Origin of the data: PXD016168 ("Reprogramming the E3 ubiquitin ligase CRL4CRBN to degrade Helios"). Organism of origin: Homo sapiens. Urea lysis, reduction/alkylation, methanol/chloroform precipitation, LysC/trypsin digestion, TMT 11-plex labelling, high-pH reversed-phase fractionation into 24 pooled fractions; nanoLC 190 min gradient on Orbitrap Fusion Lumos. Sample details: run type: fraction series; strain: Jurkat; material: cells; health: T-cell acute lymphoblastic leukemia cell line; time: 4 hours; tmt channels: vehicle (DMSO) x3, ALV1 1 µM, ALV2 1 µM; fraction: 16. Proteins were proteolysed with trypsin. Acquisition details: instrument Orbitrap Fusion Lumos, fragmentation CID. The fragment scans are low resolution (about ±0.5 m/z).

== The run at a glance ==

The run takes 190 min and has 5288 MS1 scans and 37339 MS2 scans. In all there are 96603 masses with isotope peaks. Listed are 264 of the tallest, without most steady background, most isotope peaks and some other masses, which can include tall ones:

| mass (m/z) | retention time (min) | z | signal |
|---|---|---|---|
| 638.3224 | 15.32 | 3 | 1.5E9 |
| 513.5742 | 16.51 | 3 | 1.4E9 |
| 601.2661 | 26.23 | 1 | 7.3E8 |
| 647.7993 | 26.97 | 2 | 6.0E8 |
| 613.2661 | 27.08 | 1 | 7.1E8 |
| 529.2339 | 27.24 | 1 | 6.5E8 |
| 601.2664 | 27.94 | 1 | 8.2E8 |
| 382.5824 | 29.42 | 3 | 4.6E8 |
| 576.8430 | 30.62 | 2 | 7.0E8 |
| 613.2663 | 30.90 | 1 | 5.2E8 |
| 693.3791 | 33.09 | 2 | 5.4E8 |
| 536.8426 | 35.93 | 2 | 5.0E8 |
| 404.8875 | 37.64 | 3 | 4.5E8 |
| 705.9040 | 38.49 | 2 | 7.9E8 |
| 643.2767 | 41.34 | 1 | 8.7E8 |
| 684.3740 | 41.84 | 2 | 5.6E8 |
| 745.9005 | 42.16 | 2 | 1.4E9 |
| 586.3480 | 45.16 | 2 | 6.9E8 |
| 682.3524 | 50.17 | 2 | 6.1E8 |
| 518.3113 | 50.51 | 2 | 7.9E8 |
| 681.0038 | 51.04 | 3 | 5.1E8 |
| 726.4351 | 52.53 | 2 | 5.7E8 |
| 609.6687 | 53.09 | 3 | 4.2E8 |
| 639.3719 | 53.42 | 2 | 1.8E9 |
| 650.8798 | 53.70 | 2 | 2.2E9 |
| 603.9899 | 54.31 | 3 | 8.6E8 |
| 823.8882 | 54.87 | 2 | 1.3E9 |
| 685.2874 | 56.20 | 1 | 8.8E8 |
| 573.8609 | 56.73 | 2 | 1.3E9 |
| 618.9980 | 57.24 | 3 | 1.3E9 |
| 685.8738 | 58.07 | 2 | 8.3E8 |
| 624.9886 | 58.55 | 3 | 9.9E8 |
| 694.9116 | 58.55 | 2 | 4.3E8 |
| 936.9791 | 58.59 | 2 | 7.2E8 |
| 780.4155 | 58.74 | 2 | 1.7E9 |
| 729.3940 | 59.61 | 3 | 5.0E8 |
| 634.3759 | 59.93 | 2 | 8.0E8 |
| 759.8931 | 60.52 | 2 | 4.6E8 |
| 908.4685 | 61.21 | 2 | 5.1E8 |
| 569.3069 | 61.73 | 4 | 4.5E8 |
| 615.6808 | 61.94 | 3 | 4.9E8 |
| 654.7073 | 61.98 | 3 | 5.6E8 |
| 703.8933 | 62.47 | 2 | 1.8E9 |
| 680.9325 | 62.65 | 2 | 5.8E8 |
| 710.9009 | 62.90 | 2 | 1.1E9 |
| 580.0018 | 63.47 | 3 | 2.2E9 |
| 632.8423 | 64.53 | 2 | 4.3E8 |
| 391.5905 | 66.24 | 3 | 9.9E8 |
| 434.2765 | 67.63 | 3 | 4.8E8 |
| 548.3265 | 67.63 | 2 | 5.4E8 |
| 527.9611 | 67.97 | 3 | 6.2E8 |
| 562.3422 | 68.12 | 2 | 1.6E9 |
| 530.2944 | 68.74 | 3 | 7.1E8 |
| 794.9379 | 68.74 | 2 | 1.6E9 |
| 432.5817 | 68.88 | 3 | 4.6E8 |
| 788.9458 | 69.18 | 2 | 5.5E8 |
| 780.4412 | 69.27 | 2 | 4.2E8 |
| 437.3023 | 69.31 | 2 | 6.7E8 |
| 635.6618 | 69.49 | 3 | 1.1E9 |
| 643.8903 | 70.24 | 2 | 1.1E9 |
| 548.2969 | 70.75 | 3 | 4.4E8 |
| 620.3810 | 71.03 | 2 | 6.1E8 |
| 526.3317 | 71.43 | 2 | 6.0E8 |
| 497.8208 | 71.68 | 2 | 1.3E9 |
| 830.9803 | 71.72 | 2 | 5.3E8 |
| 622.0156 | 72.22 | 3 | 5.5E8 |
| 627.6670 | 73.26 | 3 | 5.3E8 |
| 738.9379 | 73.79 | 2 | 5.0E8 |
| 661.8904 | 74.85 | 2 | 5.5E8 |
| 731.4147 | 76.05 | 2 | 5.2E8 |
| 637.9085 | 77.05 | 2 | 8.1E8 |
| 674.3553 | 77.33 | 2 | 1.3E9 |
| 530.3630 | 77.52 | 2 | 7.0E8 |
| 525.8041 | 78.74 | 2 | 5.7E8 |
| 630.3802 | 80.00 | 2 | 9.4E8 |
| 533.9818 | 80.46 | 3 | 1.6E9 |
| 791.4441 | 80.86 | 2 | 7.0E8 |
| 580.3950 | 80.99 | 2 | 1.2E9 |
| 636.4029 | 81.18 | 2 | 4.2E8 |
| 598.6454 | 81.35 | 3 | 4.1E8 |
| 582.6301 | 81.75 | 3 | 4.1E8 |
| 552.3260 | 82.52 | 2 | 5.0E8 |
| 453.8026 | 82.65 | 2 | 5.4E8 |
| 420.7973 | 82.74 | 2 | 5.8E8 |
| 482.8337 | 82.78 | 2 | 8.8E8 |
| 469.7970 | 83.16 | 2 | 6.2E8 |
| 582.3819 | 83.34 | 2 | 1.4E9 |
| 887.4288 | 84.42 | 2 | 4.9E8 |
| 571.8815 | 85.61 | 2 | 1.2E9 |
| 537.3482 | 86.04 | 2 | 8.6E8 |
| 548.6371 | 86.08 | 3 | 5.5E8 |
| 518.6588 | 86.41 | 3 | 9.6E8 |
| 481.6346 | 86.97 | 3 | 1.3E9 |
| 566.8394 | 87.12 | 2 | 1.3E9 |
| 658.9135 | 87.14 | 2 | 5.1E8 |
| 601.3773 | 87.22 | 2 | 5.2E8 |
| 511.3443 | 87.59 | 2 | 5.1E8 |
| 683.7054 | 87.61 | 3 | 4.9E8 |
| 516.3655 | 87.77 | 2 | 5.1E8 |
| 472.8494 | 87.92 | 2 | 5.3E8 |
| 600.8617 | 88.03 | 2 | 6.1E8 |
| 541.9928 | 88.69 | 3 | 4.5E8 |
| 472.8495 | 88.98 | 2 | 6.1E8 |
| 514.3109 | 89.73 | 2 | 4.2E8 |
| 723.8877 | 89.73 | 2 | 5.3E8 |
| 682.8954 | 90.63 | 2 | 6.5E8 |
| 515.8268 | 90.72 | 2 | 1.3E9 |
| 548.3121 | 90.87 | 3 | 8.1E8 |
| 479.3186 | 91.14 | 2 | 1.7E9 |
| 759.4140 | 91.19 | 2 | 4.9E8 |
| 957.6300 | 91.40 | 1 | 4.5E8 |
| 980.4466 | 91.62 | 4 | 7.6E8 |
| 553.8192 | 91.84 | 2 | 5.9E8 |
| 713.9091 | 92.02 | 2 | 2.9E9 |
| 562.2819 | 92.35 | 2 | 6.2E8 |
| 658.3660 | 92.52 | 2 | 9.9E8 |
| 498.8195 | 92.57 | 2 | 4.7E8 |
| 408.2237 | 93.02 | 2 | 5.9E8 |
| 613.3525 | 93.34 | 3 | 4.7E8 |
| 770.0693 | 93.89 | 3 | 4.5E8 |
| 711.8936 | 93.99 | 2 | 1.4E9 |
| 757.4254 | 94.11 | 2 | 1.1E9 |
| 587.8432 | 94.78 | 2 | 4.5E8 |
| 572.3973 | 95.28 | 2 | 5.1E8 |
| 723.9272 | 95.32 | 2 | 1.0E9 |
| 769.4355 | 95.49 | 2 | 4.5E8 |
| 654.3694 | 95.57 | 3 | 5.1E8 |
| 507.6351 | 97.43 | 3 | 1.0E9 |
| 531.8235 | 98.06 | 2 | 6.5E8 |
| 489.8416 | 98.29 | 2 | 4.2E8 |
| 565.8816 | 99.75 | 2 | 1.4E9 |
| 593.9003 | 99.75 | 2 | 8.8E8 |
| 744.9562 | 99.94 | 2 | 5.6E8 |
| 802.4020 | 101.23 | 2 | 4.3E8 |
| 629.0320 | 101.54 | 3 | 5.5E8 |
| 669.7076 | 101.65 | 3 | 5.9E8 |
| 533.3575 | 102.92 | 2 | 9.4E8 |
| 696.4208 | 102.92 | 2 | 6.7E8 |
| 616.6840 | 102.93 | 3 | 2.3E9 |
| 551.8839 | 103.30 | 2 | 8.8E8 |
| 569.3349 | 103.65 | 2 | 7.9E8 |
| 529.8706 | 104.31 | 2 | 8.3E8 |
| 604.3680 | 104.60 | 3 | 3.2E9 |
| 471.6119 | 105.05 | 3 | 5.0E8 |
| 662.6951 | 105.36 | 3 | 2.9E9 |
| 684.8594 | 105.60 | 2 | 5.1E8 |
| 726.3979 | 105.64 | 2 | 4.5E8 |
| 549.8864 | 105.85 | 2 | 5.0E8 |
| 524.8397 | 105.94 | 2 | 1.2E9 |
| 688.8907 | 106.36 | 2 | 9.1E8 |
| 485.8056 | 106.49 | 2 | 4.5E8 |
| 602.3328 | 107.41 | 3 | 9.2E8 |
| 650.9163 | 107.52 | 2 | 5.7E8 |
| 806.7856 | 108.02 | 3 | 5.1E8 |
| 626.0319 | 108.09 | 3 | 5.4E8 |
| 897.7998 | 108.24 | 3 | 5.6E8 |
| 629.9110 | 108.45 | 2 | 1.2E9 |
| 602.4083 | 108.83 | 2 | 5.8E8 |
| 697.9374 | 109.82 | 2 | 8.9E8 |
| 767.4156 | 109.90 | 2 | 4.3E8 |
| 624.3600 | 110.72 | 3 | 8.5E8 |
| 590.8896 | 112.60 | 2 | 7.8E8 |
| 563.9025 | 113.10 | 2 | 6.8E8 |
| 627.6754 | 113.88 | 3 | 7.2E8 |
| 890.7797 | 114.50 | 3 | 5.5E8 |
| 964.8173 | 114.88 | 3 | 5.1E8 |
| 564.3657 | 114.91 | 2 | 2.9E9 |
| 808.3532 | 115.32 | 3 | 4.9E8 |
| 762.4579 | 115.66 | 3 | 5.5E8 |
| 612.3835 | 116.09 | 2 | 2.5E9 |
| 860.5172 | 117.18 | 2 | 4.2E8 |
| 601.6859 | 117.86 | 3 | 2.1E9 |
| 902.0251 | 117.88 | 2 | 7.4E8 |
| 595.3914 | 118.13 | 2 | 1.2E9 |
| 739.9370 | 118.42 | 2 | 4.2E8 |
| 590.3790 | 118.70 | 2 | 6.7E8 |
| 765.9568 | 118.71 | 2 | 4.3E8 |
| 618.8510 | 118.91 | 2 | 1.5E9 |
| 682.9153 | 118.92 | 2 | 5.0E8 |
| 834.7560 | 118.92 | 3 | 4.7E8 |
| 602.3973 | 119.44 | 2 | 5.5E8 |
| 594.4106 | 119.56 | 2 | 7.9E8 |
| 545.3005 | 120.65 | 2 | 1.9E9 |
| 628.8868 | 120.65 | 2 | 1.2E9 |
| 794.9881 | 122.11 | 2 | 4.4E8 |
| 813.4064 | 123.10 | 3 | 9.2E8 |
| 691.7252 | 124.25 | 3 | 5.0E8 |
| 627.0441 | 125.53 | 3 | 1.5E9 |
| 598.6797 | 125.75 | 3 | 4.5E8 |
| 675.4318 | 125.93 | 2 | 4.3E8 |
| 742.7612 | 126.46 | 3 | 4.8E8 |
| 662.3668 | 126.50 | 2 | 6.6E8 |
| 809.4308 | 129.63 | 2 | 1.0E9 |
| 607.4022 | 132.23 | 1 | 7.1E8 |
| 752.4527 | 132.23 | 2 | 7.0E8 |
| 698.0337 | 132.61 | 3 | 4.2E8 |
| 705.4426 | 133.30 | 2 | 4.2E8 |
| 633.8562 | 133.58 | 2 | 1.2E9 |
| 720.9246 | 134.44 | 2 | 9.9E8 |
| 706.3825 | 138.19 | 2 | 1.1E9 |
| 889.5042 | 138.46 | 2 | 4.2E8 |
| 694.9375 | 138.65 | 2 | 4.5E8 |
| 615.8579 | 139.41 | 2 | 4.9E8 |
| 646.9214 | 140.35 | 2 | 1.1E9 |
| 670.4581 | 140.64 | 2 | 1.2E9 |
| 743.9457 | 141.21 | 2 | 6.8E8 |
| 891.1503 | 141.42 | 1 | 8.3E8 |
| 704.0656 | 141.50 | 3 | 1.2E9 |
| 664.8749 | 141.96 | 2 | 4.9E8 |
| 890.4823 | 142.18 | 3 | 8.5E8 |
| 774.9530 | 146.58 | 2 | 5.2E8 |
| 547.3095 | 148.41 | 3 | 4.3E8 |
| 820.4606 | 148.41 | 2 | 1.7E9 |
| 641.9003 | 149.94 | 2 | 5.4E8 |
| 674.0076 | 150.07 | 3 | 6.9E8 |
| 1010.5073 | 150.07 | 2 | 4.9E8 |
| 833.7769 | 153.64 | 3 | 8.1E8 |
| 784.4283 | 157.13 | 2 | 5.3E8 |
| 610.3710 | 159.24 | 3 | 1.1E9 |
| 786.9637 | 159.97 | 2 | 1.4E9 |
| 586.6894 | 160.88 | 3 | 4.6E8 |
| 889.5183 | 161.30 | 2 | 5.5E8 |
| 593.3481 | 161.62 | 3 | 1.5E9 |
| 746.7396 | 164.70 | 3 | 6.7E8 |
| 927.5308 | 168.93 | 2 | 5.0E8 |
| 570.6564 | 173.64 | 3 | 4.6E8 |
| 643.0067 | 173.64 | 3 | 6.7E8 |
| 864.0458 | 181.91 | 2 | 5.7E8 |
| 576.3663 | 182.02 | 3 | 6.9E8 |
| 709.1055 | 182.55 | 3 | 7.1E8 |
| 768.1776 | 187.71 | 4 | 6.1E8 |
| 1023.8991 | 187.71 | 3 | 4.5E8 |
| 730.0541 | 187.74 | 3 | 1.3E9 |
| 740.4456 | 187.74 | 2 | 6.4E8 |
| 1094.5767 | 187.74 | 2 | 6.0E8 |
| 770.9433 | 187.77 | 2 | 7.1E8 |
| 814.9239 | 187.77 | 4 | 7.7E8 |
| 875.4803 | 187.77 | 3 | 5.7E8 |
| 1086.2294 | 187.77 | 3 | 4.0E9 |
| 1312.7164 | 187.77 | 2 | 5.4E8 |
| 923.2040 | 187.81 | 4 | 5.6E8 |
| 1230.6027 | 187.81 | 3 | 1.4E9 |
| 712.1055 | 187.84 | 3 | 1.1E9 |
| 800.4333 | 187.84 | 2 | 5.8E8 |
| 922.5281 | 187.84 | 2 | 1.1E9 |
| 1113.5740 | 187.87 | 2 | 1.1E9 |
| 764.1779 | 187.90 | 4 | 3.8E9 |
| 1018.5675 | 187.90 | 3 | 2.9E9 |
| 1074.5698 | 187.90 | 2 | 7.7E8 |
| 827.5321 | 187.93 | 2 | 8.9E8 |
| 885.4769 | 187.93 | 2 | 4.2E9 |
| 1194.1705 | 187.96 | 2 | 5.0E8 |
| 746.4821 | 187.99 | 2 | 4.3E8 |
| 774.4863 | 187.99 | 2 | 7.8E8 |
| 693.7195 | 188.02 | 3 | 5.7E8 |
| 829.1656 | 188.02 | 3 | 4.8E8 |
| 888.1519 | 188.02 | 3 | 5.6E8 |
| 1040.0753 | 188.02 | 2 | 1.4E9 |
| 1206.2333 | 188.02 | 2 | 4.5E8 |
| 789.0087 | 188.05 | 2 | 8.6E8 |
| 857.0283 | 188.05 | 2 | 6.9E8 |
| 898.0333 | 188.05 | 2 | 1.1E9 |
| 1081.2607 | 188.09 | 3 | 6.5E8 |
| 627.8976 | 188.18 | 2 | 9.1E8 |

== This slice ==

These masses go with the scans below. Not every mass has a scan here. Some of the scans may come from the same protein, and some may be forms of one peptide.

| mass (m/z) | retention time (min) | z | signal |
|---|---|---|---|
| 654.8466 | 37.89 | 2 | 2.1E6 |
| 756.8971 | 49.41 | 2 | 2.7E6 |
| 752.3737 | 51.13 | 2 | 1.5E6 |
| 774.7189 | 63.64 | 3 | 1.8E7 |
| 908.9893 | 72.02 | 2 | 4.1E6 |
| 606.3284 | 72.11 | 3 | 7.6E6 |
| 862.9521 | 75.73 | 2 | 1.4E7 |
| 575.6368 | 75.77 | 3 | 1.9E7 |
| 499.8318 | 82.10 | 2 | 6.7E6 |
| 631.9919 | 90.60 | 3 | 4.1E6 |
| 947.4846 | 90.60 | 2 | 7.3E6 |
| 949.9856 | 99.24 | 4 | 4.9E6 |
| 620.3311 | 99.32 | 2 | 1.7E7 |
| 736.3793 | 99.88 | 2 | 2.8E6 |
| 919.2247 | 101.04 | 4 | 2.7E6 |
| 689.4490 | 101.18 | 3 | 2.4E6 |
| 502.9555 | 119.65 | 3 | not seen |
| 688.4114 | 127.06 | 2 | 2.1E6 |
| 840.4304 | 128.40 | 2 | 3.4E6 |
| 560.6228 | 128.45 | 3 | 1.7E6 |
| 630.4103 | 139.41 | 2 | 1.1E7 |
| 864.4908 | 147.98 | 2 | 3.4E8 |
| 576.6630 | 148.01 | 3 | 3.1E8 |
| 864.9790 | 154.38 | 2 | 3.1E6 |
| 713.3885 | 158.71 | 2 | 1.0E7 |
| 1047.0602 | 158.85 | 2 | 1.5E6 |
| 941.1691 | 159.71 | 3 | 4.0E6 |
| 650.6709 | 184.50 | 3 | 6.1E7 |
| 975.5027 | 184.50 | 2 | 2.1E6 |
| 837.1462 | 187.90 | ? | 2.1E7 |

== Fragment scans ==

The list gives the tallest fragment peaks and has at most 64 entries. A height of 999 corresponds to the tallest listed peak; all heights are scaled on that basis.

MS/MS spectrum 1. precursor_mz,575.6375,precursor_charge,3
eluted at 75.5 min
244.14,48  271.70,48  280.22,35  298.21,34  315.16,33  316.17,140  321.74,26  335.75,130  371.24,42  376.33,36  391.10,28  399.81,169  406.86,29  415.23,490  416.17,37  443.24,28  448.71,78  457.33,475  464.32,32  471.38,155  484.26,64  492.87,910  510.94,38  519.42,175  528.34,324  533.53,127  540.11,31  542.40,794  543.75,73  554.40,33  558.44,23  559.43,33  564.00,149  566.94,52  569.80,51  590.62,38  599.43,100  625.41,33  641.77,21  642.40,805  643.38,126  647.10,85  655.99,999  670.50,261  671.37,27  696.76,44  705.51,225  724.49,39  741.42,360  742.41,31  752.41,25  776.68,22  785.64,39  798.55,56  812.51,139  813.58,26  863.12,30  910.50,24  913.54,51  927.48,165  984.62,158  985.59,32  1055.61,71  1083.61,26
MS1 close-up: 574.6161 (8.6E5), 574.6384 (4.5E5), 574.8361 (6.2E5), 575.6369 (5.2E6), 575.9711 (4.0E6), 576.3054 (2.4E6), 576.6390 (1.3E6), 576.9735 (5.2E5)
Best match: (tmt)-LQAQQDAVNIVC(cam)H
Confidence: 99%
Close rivals: n/a
Assignments: 316.17 y2, 321.74 y5++, 335.75 b4++, 371.24 y6++, 399.81 b5++, 406.86 y7++, 415.23 y3, 416.17 y3 M+1, 457.33 b6++, 464.32 y8++, 471.38 b2, 492.87 b7++, 519.42 y9-H2O++, 528.34 y4, 533.53 b8-H2O++, 542.40 b3 or b8++, 599.43 b9++, 642.40 y5, 643.38 y5 M+1, 647.10 b10-H2O++, 655.99 b10++, 670.50 b4, 671.37 b4 M+1, 705.51 b11++, 741.42 y6, 742.41 y6 M+1, 785.64 b12++, 798.55 b5, 812.51 y7, 813.58 y7 M+1, 910.50 y8-NH3, 913.54 b6, 927.48 y8, 984.62 b7, 985.59 b7 M+1, 1055.61 y9, 1083.61 b8

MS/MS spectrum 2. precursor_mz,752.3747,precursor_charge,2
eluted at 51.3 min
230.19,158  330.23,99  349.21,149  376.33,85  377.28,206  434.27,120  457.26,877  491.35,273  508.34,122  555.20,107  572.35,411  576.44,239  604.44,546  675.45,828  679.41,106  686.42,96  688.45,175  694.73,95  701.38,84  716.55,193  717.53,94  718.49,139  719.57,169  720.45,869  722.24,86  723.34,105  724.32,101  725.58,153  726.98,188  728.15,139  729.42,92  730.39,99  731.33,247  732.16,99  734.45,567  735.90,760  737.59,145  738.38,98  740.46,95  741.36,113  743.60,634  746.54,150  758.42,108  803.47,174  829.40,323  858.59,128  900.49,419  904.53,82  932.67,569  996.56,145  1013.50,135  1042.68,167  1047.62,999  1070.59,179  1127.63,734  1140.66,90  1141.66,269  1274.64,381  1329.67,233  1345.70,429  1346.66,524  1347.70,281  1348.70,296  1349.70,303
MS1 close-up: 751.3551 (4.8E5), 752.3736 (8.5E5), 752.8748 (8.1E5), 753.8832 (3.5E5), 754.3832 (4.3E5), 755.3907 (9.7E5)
Best match: (tmt)-FGGLAAGEDN(-nh3)GQR
Confidence: 55%
Close rivals: (tmt)-FGGLAAGEDNGQ(-nh3)R (15%)
Assignments for the leading candidate: 349.21 a1, 377.28 b1, 434.27 b2, 457.26 y4, 491.35 b3, 572.35 y5, 576.44 a4, 604.44 b4, 675.45 b5, 701.38 y6, 718.49 a6, 741.36 y7-NH3, 743.60 prec-H2O++, 746.54 b6, 758.42 y7, 803.47 b7, 829.40 y8, 900.49 y9, 904.53 a8, 932.67 b8, 1013.50 y10, 1047.62 b9, 1070.59 y11, 1127.63 y12, 1329.67 b12

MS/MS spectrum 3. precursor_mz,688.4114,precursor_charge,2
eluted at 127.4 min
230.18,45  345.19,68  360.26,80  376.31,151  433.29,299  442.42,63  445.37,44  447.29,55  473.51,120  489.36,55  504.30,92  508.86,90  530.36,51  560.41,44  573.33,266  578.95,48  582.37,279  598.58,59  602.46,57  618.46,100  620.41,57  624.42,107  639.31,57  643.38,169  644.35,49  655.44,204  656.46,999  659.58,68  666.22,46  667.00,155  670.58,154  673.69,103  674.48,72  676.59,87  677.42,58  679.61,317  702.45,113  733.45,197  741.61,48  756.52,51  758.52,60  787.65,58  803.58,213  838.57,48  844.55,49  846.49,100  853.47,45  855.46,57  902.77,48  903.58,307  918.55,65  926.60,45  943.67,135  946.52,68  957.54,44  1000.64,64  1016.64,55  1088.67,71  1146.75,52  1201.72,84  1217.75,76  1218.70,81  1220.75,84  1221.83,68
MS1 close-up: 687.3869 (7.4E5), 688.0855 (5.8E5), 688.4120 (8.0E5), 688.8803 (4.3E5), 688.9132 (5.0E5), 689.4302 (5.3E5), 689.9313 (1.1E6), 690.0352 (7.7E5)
Best match: LVFLGLDNAGK(tmt)
Confidence: 99%
Close rivals: n/a
Assignments: 360.26 b3, 376.31 y1, 433.29 y2, 445.37 a4, 473.51 b4, 504.30 y3, 508.86 y8++, 530.36 b5, 573.33 y9-H2O++, 582.37 y9++, 618.46 y4, 643.38 b6, 644.35 b6 M+1, 679.61 prec-H2O++, 733.45 y5, 758.52 b7, 844.55 a8, 846.49 y6, 855.46 b8-NH3, 903.58 y7, 926.60 b9-NH3, 943.67 b9, 1000.64 b10, 1016.64 y8, 1146.75 y9-NH3

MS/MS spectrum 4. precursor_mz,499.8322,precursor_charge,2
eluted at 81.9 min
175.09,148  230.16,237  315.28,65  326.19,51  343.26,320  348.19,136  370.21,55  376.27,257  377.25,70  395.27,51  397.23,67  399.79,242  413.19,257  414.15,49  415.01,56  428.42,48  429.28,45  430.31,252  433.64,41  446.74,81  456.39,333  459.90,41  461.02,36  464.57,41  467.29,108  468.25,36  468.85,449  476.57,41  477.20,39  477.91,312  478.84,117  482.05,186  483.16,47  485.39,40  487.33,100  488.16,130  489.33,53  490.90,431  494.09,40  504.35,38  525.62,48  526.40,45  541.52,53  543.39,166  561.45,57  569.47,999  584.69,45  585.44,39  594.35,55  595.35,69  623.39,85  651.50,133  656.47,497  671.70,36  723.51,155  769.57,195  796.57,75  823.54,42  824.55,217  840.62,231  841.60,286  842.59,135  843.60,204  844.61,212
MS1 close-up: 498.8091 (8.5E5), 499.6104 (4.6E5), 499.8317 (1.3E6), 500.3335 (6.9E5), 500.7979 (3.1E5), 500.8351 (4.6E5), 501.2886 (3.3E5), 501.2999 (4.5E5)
Best match: (tmt)-LLLPGTR
Confidence: 60%
Close rivals: n/a
Assignments: 175.09 y1, 343.26 b1, 428.42 a2, 430.31 y4, 456.39 b2, 490.90 prec-H2O++, 541.52 a3, 543.39 y5, 569.47 b3, 656.47 y6, 723.51 b5, 796.57 a6, 824.55 b6

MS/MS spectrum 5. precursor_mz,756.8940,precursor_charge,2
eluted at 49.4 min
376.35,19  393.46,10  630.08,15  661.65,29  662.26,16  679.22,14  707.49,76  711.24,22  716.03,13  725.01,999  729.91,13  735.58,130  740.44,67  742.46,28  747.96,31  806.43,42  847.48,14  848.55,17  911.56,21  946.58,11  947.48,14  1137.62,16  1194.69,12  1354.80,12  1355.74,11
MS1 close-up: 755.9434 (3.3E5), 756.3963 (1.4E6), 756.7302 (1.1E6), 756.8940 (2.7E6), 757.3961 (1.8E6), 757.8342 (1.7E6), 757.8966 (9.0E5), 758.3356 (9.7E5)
Best match: (tmt)-GFDQEMAEK(tmt)
Confidence: 50%
Close rivals: (tmt)-GM(ox)GSLDAMEK(tmt) (10%)
Assignments for the leading candidate: 376.35 y1, 707.49 y4, 747.96 prec-H2O++, 806.43 b5, 1137.62 b8

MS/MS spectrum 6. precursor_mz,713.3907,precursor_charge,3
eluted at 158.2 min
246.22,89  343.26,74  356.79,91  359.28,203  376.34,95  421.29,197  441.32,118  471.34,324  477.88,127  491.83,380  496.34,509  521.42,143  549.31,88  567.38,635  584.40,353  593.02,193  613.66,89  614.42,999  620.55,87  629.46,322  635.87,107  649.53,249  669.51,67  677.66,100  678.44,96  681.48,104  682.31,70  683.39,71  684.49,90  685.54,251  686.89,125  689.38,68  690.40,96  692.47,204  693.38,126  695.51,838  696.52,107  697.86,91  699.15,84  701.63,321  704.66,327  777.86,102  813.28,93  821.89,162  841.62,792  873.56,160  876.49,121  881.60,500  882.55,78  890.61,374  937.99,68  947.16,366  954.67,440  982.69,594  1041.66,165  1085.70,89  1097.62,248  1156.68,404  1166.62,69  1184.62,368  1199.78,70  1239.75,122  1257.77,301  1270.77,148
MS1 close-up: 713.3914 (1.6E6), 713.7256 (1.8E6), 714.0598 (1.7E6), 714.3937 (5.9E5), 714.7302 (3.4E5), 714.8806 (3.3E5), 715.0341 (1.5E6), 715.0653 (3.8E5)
Best match: (tmt)-LQLQELSDTWQAHLAR
Confidence: 99%
Close rivals: n/a
Assignments: 246.22 y2, 343.26 b1, 356.79 b4++, 359.28 y3, 421.29 b5++, 441.32 y7++, 471.34 b2, 477.88 b6++, 491.83 y8++, 496.34 y4, 549.31 y9++ or y5-H2O, 567.38 y5, 584.40 b3, 593.02 y10++, 620.55 b9-H2O++, 629.46 b9++, 649.53 y11++, 684.49 a4, 695.51 y6, 696.52 y6 M+1, 821.89 b12++, 841.62 b5, 881.60 y7, 882.55 y7 M+1, 890.61 b13++, 937.99 b14-H2O++, 947.16 b14++, 954.67 b6, 982.69 b15++ or y8, 1041.66 b7, 1097.62 y9, 1156.68 b8, 1166.62 y10-H2O, 1184.62 y10, 1239.75 b9-H2O, 1257.77 b9

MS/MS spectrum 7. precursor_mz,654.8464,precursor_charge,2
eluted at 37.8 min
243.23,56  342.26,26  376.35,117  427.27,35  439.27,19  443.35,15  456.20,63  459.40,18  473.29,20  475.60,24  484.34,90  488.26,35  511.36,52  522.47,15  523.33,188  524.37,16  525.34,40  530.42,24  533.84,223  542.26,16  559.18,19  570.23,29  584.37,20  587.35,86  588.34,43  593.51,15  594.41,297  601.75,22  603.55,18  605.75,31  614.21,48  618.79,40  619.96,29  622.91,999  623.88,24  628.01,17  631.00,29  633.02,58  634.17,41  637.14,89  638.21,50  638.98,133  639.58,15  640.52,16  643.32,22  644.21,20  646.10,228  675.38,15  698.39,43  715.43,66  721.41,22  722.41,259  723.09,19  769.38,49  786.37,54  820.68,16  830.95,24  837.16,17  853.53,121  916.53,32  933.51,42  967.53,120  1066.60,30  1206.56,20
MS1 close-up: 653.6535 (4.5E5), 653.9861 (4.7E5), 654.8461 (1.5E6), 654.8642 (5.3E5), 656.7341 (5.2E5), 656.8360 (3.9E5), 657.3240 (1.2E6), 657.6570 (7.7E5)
Best match: LEVNMQAM(ox)K(tmt)
Confidence: 99%
Close rivals: n/a
Assignments: 243.23 b2, 342.26 b3, 376.35 y1, 427.27 y5++, 456.20 b4, 484.34 y6++, 523.33 y2, 524.37 y2 M+1, 533.84 y7++, 570.23 b5-NH3, 587.35 b5, 588.34 b5 M+1, 594.41 y3, 646.10 prec-H2O++, 698.39 b6-NH3, 715.43 b6, 722.41 y4, 769.38 b7-NH3, 786.37 b7, 853.53 y5, 916.53 b8-NH3, 933.51 b8, 967.53 y6, 1066.60 y7

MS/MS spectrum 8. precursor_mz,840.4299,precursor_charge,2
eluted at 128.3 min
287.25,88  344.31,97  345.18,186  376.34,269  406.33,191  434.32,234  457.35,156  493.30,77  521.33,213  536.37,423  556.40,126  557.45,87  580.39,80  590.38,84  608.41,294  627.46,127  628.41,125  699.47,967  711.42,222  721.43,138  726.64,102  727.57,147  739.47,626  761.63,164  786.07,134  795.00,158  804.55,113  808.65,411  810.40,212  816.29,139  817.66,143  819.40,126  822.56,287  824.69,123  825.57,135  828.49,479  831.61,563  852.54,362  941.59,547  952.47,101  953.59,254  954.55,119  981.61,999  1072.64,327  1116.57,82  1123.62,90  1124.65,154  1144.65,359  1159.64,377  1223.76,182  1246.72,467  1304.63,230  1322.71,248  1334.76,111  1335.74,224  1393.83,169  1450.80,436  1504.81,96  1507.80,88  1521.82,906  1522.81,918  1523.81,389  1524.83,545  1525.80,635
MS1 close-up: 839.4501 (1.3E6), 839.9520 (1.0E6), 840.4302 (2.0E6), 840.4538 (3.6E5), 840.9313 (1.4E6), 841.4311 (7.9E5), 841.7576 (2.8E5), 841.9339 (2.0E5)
Best match: (tmt)-GFSSMLEYC(cam)K(tmt)
Confidence: 99%
Close rivals: n/a
Assignments: 287.25 b1, 376.34 y1, 406.33 a2, 434.32 b2, 493.30 a3, 521.33 b3, 536.37 y2, 590.38 b4-H2O, 608.41 b4, 699.47 y3, 711.42 a5, 721.43 b5-H2O, 739.47 b5, 810.40 y4-H2O, 828.49 y4, 831.61 prec-H2O++, 852.54 b6, 941.59 y5, 953.59 a7, 981.61 b7, 1072.64 y6, 1144.65 b8, 1159.64 y7, 1246.72 y8, 1304.63 b9, 1393.83 y9

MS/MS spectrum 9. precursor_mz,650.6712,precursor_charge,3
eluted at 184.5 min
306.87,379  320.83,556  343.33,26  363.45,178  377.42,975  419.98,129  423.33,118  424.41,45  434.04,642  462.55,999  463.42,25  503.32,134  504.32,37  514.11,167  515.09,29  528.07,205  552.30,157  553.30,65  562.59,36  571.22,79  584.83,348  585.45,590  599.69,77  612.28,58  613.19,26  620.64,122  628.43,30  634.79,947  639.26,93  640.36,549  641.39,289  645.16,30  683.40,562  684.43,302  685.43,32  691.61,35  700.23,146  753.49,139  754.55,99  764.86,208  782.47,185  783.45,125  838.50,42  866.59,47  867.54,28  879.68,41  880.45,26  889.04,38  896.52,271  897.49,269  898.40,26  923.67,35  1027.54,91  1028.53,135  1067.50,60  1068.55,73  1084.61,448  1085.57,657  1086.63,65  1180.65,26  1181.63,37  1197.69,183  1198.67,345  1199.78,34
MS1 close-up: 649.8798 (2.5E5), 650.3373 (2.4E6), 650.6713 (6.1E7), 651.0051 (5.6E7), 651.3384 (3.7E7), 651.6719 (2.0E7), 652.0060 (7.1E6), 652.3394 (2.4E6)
Best match: (tmt)-LC(cam)HLLGMNVMEFTR
Confidence: 99%
Close rivals: n/a
Assignments: 320.83 b3++, 343.33 b1, 377.42 b4++, 423.33 y3, 424.41 y3 M+1, 434.04 b5++, 462.55 b6++, 503.32 b2, 504.32 b2 M+1, 514.11 y8++, 528.07 b7++, 552.30 y4, 553.30 y4 M+1, 584.83 b8++, 634.79 b9++, 640.36 b3, 641.39 b3 M+1, 683.40 y5, 684.43 y5 M+1, 700.23 b10++, 753.49 b4, 764.86 b11++, 782.47 y6, 866.59 b5, 867.54 b5 M+1, 896.52 y7, 923.67 b6, 1027.54 y8, 1067.50 y9-NH3, 1084.61 y9, 1180.65 y10-NH3, 1197.69 y10

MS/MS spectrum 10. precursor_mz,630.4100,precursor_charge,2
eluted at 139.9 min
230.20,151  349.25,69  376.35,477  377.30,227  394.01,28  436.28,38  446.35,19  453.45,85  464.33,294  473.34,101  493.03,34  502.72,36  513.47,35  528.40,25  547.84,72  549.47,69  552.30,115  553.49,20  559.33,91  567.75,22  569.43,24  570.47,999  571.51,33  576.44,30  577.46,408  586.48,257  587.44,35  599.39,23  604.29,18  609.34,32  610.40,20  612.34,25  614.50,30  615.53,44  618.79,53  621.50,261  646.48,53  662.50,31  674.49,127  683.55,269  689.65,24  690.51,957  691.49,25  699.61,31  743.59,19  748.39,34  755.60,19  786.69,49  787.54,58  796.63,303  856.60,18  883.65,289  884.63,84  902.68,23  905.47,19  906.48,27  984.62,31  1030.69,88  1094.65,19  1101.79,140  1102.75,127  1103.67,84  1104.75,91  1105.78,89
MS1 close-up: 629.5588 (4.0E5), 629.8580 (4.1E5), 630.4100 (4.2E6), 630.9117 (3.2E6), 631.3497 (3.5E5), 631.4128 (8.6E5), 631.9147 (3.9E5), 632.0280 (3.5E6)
Best match: (tmt)-FSILPPK(tmt)
Confidence: 99%
Close rivals: n/a
Assignments: 349.25 a1, 376.35 y1, 377.30 b1, 436.28 a2, 446.35 b2-H2O, 464.33 b2, 473.34 y2, 549.47 a3, 559.33 b3-H2O, 570.47 y3, 571.51 y3 M+1, 577.46 b3, 621.50 prec-H2O++, 662.50 a4, 683.55 y4, 690.51 b4, 691.49 b4 M+1, 787.54 b5, 796.63 y5, 883.65 y6, 884.63 b6

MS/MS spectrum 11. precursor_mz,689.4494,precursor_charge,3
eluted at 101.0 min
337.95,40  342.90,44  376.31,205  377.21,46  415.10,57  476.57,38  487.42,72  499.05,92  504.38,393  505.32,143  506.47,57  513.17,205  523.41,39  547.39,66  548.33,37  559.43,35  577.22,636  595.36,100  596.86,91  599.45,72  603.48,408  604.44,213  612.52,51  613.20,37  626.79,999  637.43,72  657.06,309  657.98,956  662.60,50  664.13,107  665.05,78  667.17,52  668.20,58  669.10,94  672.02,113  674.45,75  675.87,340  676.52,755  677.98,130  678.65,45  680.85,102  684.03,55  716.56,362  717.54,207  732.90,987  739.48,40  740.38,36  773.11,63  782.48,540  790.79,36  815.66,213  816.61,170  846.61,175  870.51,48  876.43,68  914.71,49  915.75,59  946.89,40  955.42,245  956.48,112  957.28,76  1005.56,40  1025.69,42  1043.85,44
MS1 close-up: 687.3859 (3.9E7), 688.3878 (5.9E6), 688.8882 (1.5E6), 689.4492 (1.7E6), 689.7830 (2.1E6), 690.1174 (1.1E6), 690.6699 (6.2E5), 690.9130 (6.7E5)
Best match: (tmt)-SK(tmt)PGPVQVVLVQK(tmt)
Confidence: 99%
Close rivals: n/a
Assignments: 376.31 y1, 377.21 y1 M+1, 504.38 y2, 505.32 y2 M+1, 513.17 b6++, 577.22 b7++, 603.48 y3, 604.44 y3 M+1, 626.79 b8++, 674.45 b2, 675.87 b9++, 716.56 y4, 717.54 y4 M+1, 732.90 b10++, 782.48 b11++, 815.66 y5, 914.71 y6, 1025.69 y7-NH3

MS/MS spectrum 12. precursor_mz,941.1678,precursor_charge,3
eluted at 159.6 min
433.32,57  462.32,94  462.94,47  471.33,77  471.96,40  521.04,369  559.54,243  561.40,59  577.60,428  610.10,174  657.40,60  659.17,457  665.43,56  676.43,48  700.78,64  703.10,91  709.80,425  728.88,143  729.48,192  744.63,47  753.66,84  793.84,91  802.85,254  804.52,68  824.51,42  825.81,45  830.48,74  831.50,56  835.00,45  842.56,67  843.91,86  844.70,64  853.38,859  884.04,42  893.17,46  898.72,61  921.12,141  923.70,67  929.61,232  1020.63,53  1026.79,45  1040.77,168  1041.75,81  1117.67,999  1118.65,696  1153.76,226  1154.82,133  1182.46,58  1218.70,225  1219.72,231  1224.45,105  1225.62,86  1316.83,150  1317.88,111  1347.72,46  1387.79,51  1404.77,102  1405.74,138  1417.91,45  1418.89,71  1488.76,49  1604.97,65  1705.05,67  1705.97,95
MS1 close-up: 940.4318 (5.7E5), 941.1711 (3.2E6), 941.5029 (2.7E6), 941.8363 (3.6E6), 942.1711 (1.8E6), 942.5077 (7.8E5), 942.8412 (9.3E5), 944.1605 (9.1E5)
Best match: (tmt)-APTIETVVLYTGETPSEQDQGK(tmt)
Confidence: 99%
Close rivals: n/a
Assignments: 433.32 y2, 521.04 b8++, 559.54 y8++, 561.40 y3, 577.60 b9++, 610.10 y9++, 659.17 b10++, 676.43 y4, 703.10 y11++, 709.80 b11++, 744.63 y12-H2O++, 753.66 y12++, 802.85 b13++, 804.52 y5, 824.51 b6-H2O, 835.00 y13++, 842.56 b6, 853.38 b14++, 923.70 b7-H2O, 1020.63 y7, 1040.77 b8, 1041.75 b8 M+1, 1117.67 y8, 1118.65 y8 M+1, 1153.76 b9, 1154.82 b9 M+1, 1218.70 y9, 1316.83 b10, 1317.88 b10 M+1, 1347.72 y10, 1387.79 y11-NH3, 1404.77 y11, 1417.91 b11, 1488.76 y12-NH3, 1705.05 b14

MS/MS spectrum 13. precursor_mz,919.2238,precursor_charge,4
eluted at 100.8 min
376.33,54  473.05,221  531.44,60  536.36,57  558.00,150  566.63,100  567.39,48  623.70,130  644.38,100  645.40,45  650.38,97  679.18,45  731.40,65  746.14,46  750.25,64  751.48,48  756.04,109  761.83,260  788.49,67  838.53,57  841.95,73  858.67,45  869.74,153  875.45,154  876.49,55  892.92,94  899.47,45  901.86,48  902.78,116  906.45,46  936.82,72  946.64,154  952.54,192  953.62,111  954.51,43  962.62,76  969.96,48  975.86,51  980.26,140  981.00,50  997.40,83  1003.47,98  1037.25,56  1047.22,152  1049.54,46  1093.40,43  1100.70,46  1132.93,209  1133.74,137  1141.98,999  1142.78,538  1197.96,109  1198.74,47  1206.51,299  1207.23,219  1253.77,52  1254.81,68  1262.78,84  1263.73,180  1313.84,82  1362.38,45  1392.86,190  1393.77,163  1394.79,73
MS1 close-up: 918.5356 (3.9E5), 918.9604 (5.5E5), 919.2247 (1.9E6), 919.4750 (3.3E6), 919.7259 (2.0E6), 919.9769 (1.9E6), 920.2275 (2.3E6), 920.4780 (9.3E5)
Best match: (tmt)-TAELSGSSSTLEPIISSSAHHVTTVNSTNC(cam)K(tmt)
Confidence: 99%
Close rivals: n/a
Assignments: 531.44 b3, 536.36 y2, 644.38 b4, 645.40 b4 M+1, 650.38 y3, 731.40 b5, 761.83 y19+++, 788.49 b6, 838.53 y5, 858.67 b15++, 875.45 b7, 876.49 b7 M+1, 892.92 y14++ or b16-H2O++, 952.54 y6, 953.62 y6 M+1, 962.62 b8, 980.26 y16++ or b18-H2O++, 1047.22 b29+++, 1049.54 b9, 1141.98 y19++, 1206.51 y20++, 1262.78 y21++, 1263.73 b11, 1392.86 b12, 1393.77 b12 M+1

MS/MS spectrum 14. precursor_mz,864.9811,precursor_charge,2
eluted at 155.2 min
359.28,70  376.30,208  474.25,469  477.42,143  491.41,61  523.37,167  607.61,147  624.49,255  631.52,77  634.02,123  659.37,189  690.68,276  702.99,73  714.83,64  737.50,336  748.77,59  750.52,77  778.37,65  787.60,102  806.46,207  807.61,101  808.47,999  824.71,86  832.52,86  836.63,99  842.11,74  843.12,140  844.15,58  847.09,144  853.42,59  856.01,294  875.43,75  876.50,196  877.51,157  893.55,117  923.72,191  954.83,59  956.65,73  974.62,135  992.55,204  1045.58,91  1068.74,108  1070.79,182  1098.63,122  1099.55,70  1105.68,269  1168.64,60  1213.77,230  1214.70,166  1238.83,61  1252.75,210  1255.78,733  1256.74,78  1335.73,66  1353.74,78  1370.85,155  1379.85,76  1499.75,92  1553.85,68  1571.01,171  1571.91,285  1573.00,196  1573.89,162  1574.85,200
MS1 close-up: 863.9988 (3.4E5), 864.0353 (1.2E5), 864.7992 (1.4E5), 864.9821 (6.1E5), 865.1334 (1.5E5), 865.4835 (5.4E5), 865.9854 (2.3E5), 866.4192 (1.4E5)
Best match: (tmt)-Q(deam)DGQFSVLFTK(tmt)
Confidence: 99%
Close rivals: n/a
Assignments: 376.30 y1, 474.25 b2, 477.42 y2, 624.49 y3, 631.52 a4, 659.37 b4, 737.50 y4, 778.37 a5, 806.46 b5, 807.61 b5 M+1, 836.63 y5, 856.01 prec-H2O++, 875.43 b6-H2O, 876.50 b6-NH3, 893.55 b6, 923.72 y6, 974.62 b7-H2O, 992.55 b7, 1070.79 y7, 1105.68 b8, 1238.83 y9-NH3, 1252.75 b9, 1255.78 y9, 1256.74 y9 M+1, 1335.73 b10-H2O, 1370.85 y10

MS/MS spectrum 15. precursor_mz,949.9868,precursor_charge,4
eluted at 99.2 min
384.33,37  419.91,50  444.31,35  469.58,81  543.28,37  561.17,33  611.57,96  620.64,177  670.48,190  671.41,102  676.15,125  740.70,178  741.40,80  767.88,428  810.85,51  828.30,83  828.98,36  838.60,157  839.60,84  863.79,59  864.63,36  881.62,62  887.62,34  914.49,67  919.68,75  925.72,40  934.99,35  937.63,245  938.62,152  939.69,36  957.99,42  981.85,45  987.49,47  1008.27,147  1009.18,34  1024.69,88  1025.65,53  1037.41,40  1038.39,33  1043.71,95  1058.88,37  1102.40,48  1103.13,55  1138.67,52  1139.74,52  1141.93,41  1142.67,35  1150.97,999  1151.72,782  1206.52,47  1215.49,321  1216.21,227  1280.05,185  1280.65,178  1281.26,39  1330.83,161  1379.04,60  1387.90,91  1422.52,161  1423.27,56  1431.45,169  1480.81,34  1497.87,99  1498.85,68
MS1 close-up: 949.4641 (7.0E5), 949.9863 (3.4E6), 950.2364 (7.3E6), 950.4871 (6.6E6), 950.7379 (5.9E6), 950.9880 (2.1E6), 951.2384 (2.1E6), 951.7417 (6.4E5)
Best match: (tmt)-ITPEPAVSNTEEPSTTSTASNYPDVLTRPSLHR
Confidence: 99%
Close rivals: n/a
Assignments: 444.31 b2, 469.58 b7++, 620.64 b10++, 670.48 b4, 671.41 b4 M+1, 767.88 y21+++, 828.30 y14++, 838.60 b6, 839.60 b6 M+1, 919.68 b7-H2O, 937.63 b7, 938.62 b7 M+1, 1008.27 y18++, 1024.69 b8, 1025.65 b8 M+1, 1058.88 y19++, 1102.40 y20++, 1138.67 b9, 1150.97 y21++, 1215.49 y22++, 1280.05 y23++, 1497.87 b12, 1498.85 b12 M+1

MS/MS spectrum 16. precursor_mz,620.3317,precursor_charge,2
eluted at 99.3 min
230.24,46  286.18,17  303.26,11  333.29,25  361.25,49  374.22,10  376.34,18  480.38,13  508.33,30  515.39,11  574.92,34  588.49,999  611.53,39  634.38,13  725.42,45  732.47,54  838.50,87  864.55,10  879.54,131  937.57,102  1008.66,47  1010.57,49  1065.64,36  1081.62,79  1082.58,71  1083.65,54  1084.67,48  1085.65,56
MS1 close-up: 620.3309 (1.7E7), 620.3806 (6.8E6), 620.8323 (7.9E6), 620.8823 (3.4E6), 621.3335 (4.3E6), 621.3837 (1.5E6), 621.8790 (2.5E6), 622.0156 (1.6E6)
Best match: (tmt)-MFGC(cam)LVAGR
Confidence: 99%
Close rivals: n/a
Assignments: 286.18 y3-NH3, 303.26 y3, 333.29 a1, 361.25 b1, 480.38 a2, 508.33 b2, 515.39 y5, 611.53 prec-H2O++, 725.42 b4, 732.47 y7, 838.50 b5, 879.54 y8, 937.57 b6, 1008.66 b7, 1065.64 b8

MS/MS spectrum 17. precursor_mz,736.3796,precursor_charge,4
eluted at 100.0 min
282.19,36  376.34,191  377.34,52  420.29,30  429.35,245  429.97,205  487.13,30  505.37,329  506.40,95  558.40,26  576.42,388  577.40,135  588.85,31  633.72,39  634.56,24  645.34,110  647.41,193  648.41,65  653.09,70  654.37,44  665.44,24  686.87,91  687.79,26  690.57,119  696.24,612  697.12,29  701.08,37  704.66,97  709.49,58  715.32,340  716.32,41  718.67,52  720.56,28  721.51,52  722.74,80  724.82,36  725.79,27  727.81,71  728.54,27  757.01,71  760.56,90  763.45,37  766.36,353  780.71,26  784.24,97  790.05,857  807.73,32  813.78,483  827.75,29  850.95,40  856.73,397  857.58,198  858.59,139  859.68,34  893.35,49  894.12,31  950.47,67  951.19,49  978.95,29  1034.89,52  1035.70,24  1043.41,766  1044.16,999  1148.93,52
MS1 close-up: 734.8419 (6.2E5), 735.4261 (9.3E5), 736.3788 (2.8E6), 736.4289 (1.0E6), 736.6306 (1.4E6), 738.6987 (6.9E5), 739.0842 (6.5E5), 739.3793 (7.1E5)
Best match: unassigned

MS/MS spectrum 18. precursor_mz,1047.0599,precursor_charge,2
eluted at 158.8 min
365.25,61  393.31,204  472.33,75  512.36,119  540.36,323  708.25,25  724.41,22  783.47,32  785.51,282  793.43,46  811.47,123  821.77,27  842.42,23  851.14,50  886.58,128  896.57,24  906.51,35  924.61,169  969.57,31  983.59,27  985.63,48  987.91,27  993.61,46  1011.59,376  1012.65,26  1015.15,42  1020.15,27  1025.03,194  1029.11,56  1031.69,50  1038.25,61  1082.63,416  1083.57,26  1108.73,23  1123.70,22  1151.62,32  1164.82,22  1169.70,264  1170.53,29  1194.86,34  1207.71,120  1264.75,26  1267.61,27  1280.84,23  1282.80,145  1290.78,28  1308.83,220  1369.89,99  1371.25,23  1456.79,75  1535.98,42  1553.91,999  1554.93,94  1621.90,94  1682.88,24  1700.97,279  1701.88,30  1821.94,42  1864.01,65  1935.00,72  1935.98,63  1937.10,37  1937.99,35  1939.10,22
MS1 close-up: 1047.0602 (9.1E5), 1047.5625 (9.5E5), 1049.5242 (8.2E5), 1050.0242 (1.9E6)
Best match: (tmt)-YFPSSLSPVTPSESLPR
Confidence: 99%
Close rivals: n/a
Assignments: 365.25 a1, 393.31 b1, 472.33 y4, 512.36 a2, 540.36 b2, 724.41 b4, 783.47 a5, 785.51 y7, 793.43 b5-H2O, 811.47 b5, 851.14 y16++, 886.58 y8, 896.57 a6, 906.51 b6-H2O, 924.61 b6, 983.59 a7, 985.63 y9, 993.61 b7-H2O, 1011.59 b7, 1012.65 b7 M+1, 1038.25 prec-H2O++, 1082.63 y10, 1083.57 y10 M+1, 1108.73 b8, 1151.62 y11-H2O, 1169.70 y11, 1170.53 y11 M+1, 1207.71 b9, 1264.75 y12-H2O, 1280.84 a10, 1282.80 y12, 1290.78 b10-H2O, 1308.83 b10, 1369.89 y13, 1456.79 y14, 1535.98 y15-H2O, 1553.91 y15, 1554.93 y15 M+1, 1621.90 b13, 1682.88 y16-H2O, 1700.97 y16, 1701.88 y16 M+1, 1821.94 b15

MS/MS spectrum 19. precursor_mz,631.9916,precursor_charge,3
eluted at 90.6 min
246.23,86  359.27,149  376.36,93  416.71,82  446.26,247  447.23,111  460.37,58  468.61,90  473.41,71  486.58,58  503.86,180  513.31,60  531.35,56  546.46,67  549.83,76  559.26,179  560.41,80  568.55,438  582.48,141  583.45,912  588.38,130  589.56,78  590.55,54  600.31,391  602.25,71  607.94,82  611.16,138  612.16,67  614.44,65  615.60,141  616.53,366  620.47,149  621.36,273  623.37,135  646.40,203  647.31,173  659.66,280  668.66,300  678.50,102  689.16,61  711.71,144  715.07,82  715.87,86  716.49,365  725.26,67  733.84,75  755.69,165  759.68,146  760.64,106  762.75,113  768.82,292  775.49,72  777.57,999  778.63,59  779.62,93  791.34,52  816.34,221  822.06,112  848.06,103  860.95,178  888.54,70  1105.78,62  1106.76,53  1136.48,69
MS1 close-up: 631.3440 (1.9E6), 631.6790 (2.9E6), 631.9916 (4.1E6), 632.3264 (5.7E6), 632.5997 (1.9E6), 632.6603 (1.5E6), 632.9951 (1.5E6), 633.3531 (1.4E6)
Best match: (tmt)-SGSESEEAELSLSLAR
Confidence: 90%
Close rivals: n/a
Assignments: 246.23 y2, 359.27 y3, 446.26 y4, 503.86 b8++, 559.26 y5 or b9-H2O++, 568.55 b9++, 600.31 y11-H2O++, 646.40 y6, 668.66 b11++, 715.87 b12-H2O++, 888.54 y8

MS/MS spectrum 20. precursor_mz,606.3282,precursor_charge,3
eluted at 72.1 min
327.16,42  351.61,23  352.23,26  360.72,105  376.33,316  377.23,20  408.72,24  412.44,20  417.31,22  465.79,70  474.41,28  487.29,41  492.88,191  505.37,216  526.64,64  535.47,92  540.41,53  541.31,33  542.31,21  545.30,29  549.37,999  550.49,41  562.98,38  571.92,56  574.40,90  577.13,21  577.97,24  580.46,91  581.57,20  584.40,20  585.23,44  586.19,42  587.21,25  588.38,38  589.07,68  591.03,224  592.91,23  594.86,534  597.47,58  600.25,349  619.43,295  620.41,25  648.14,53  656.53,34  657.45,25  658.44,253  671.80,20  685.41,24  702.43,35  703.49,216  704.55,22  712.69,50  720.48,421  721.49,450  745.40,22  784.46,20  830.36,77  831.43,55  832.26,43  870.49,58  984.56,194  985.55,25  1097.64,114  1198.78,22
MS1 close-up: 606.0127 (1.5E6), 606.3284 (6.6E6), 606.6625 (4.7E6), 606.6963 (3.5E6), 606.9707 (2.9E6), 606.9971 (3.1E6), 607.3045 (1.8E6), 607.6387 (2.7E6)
Best match: (tmt)-EADLPDNITNEK(tmt)
Confidence: 99%
Close rivals: n/a
Assignments: 360.72 y4++, 376.33 y1, 377.23 y1 M+1, 417.31 y5++, 474.41 y6++, 492.88 b7++, 505.37 y2, 545.30 b3, 549.37 b8++, 580.46 y8++, 591.03 b9-H2O++, 619.43 y3, 620.41 y3 M+1, 658.44 b4, 702.43 y4-H2O, 703.49 y4-NH3, 704.55 y4-NH3 M+1, 720.48 y4, 721.49 b11++, 870.49 b6, 984.56 b7, 985.55 b7 M+1, 1097.64 b8, 1198.78 b9

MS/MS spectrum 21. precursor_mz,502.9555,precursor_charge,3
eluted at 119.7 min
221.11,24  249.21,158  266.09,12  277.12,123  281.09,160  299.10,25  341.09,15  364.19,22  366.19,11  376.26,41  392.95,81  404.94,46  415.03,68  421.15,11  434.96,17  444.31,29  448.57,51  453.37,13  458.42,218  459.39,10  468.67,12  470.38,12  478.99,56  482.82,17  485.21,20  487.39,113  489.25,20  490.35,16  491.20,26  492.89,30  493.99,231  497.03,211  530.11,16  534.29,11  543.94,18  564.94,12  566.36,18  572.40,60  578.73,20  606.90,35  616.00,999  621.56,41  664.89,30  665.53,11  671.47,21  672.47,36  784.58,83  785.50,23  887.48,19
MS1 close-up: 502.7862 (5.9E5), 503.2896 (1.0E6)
Best match: YLSGIAHFLEK(tmt)
Confidence: 99%
Close rivals: n/a
Assignments: 249.21 a2, 277.12 b2, 364.19 b3, 376.26 y1, 487.39 y6++ or y2-H2O, 492.89 b9-H2O++, 497.03 prec-H2O+++, 572.40 y8++, 606.90 y9-H2O++, 616.00 y9++, 672.47 y10++

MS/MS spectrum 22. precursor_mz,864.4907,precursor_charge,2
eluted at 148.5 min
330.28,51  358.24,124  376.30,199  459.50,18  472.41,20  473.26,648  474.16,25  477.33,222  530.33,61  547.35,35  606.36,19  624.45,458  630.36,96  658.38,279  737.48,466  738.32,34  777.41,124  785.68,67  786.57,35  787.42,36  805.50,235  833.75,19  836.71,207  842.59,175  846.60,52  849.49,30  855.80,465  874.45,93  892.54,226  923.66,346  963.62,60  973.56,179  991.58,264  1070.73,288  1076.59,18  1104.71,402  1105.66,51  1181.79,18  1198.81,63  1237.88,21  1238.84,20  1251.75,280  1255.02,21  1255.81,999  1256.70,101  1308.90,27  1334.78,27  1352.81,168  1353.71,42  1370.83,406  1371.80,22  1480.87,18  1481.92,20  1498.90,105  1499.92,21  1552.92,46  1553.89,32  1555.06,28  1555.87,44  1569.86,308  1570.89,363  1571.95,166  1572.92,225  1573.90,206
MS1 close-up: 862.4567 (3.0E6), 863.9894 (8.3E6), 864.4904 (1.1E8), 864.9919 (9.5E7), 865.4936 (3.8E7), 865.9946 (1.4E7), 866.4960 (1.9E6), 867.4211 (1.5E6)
Compared with scan 14, this peptide measures about 0.98 Da lighter. Recurring here: scan 14's y2, y3, y4, y5, y6, y7, y9 and y10.
Best match: (tmt)-QDGQFSVLFTK(tmt)
Confidence: 99%
Close rivals: n/a
Assignments: 330.28 a1, 358.24 b1, 376.30 y1, 473.26 b2, 474.16 b2 M+1, 477.33 y2, 530.33 b3, 624.45 y3, 630.36 a4, 658.38 b4, 737.48 y4, 738.32 y4 M+1, 777.41 a5, 787.42 b5-H2O, 805.50 b5, 836.71 y5, 855.80 prec-H2O++, 874.45 b6-H2O, 892.54 b6, 923.66 y6, 963.62 a7, 973.56 b7-H2O, 991.58 b7, 1070.73 y7, 1104.71 b8, 1105.66 b8 M+1, 1181.79 y8-NH3, 1198.81 y8, 1237.88 y9-H2O, 1251.75 b9, 1255.81 y9, 1256.70 y9 M+1, 1334.78 b10-H2O, 1352.81 b10, 1370.83 y10, 1371.80 y10 M+1

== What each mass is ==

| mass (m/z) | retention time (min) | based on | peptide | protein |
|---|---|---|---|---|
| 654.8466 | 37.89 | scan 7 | LEVNMQAM(ox)K(tmt) | MYH10 |
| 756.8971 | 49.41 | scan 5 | (tmt)-GFDQEMAEK(tmt) (only a guess) | - |
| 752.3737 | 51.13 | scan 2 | (tmt)-FGGLAAGEDN(-nh3)GQR (uncertain) | AGPS, if the peptide is right |
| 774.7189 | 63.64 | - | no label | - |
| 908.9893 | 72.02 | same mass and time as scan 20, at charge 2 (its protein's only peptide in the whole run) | (tmt)-EADLPDNITNEK(tmt) | REST (rests on one peptide) |
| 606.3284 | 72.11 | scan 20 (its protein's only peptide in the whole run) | (tmt)-EADLPDNITNEK(tmt) | REST (rests on one peptide) |
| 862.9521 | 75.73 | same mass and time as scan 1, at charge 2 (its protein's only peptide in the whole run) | (tmt)-LQAQQDAVNIVC(cam)H | PSMD4 (rests on one peptide) |
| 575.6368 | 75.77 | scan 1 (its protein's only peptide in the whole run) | (tmt)-LQAQQDAVNIVC(cam)H | PSMD4 (rests on one peptide) |
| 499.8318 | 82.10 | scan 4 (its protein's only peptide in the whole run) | (tmt)-LLLPGTR (uncertain) | RPUSD3, if the peptide is right (rests on one peptide) |
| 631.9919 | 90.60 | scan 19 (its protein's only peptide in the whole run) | (tmt)-SGSESEEAELSLSLAR | LYSMD2 (rests on one peptide) |
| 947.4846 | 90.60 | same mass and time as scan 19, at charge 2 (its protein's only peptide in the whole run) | (tmt)-SGSESEEAELSLSLAR | LYSMD2 (rests on one peptide) |
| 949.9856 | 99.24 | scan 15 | (tmt)-ITPEPAVSNTEEPSTTSTASNYPDVLTRPSLHR | NUP153 |
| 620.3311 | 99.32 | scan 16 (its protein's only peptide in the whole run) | (tmt)-MFGC(cam)LVAGR | HIKESHI (rests on one peptide) |
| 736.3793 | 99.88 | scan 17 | no label | - |
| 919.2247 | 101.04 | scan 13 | (tmt)-TAELSGSSSTLEPIISSSAHHVTTVNSTNC(cam)K(tmt) | NUP153 |
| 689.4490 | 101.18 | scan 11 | (tmt)-SK(tmt)PGPVQVVLVQK(tmt) | ATL3 |
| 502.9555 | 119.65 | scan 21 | YLSGIAHFLEK(tmt) | PMPCA |
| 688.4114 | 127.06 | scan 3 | LVFLGLDNAGK(tmt) | SAR1A (or a close relative) |
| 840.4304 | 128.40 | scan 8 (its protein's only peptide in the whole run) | (tmt)-GFSSMLEYC(cam)K(tmt) | ZNF639 (rests on one peptide) |
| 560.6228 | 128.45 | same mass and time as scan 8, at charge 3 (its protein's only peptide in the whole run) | (tmt)-GFSSMLEYC(cam)K(tmt) | ZNF639 (rests on one peptide) |
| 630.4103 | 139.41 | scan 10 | (tmt)-FSILPPK(tmt) | RAPGEF6 |
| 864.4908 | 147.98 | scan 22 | (tmt)-QDGQFSVLFTK(tmt) | AHSG of Bos taurus, a contaminant |
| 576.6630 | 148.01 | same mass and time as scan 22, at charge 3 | (tmt)-QDGQFSVLFTK(tmt) | AHSG of Bos taurus, a contaminant |
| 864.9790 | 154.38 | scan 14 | (tmt)-Q(deam)DGQFSVLFTK(tmt) | AHSG of Bos taurus, a contaminant |
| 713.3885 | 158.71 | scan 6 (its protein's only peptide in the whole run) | (tmt)-LQLQELSDTWQAHLAR | EVI5L (rests on one peptide) |
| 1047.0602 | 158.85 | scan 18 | (tmt)-YFPSSLSPVTPSESLPR | CXXC1 |
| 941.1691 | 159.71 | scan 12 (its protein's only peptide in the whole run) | (tmt)-APTIETVVLYTGETPSEQDQGK(tmt) | MRPL32 (rests on one peptide) |
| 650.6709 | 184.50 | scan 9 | (tmt)-LC(cam)HLLGMNVMEFTR | MYH10 |
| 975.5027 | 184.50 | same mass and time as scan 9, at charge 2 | (tmt)-LC(cam)HLLGMNVMEFTR | MYH10 |
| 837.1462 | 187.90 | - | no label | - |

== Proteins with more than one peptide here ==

- Scans 7 and 9: 2 peptides of Myosin-10 (MYH10, P35580). These scans cover residues 381-394 and 1565-1573 of its 1976 residues.
- Scans 13 and 15: 2 peptides of Nuclear pore complex protein Nup153 (NUP153, P49790). These scans cover residues 101-133 and 556-586 of its 1475 residues.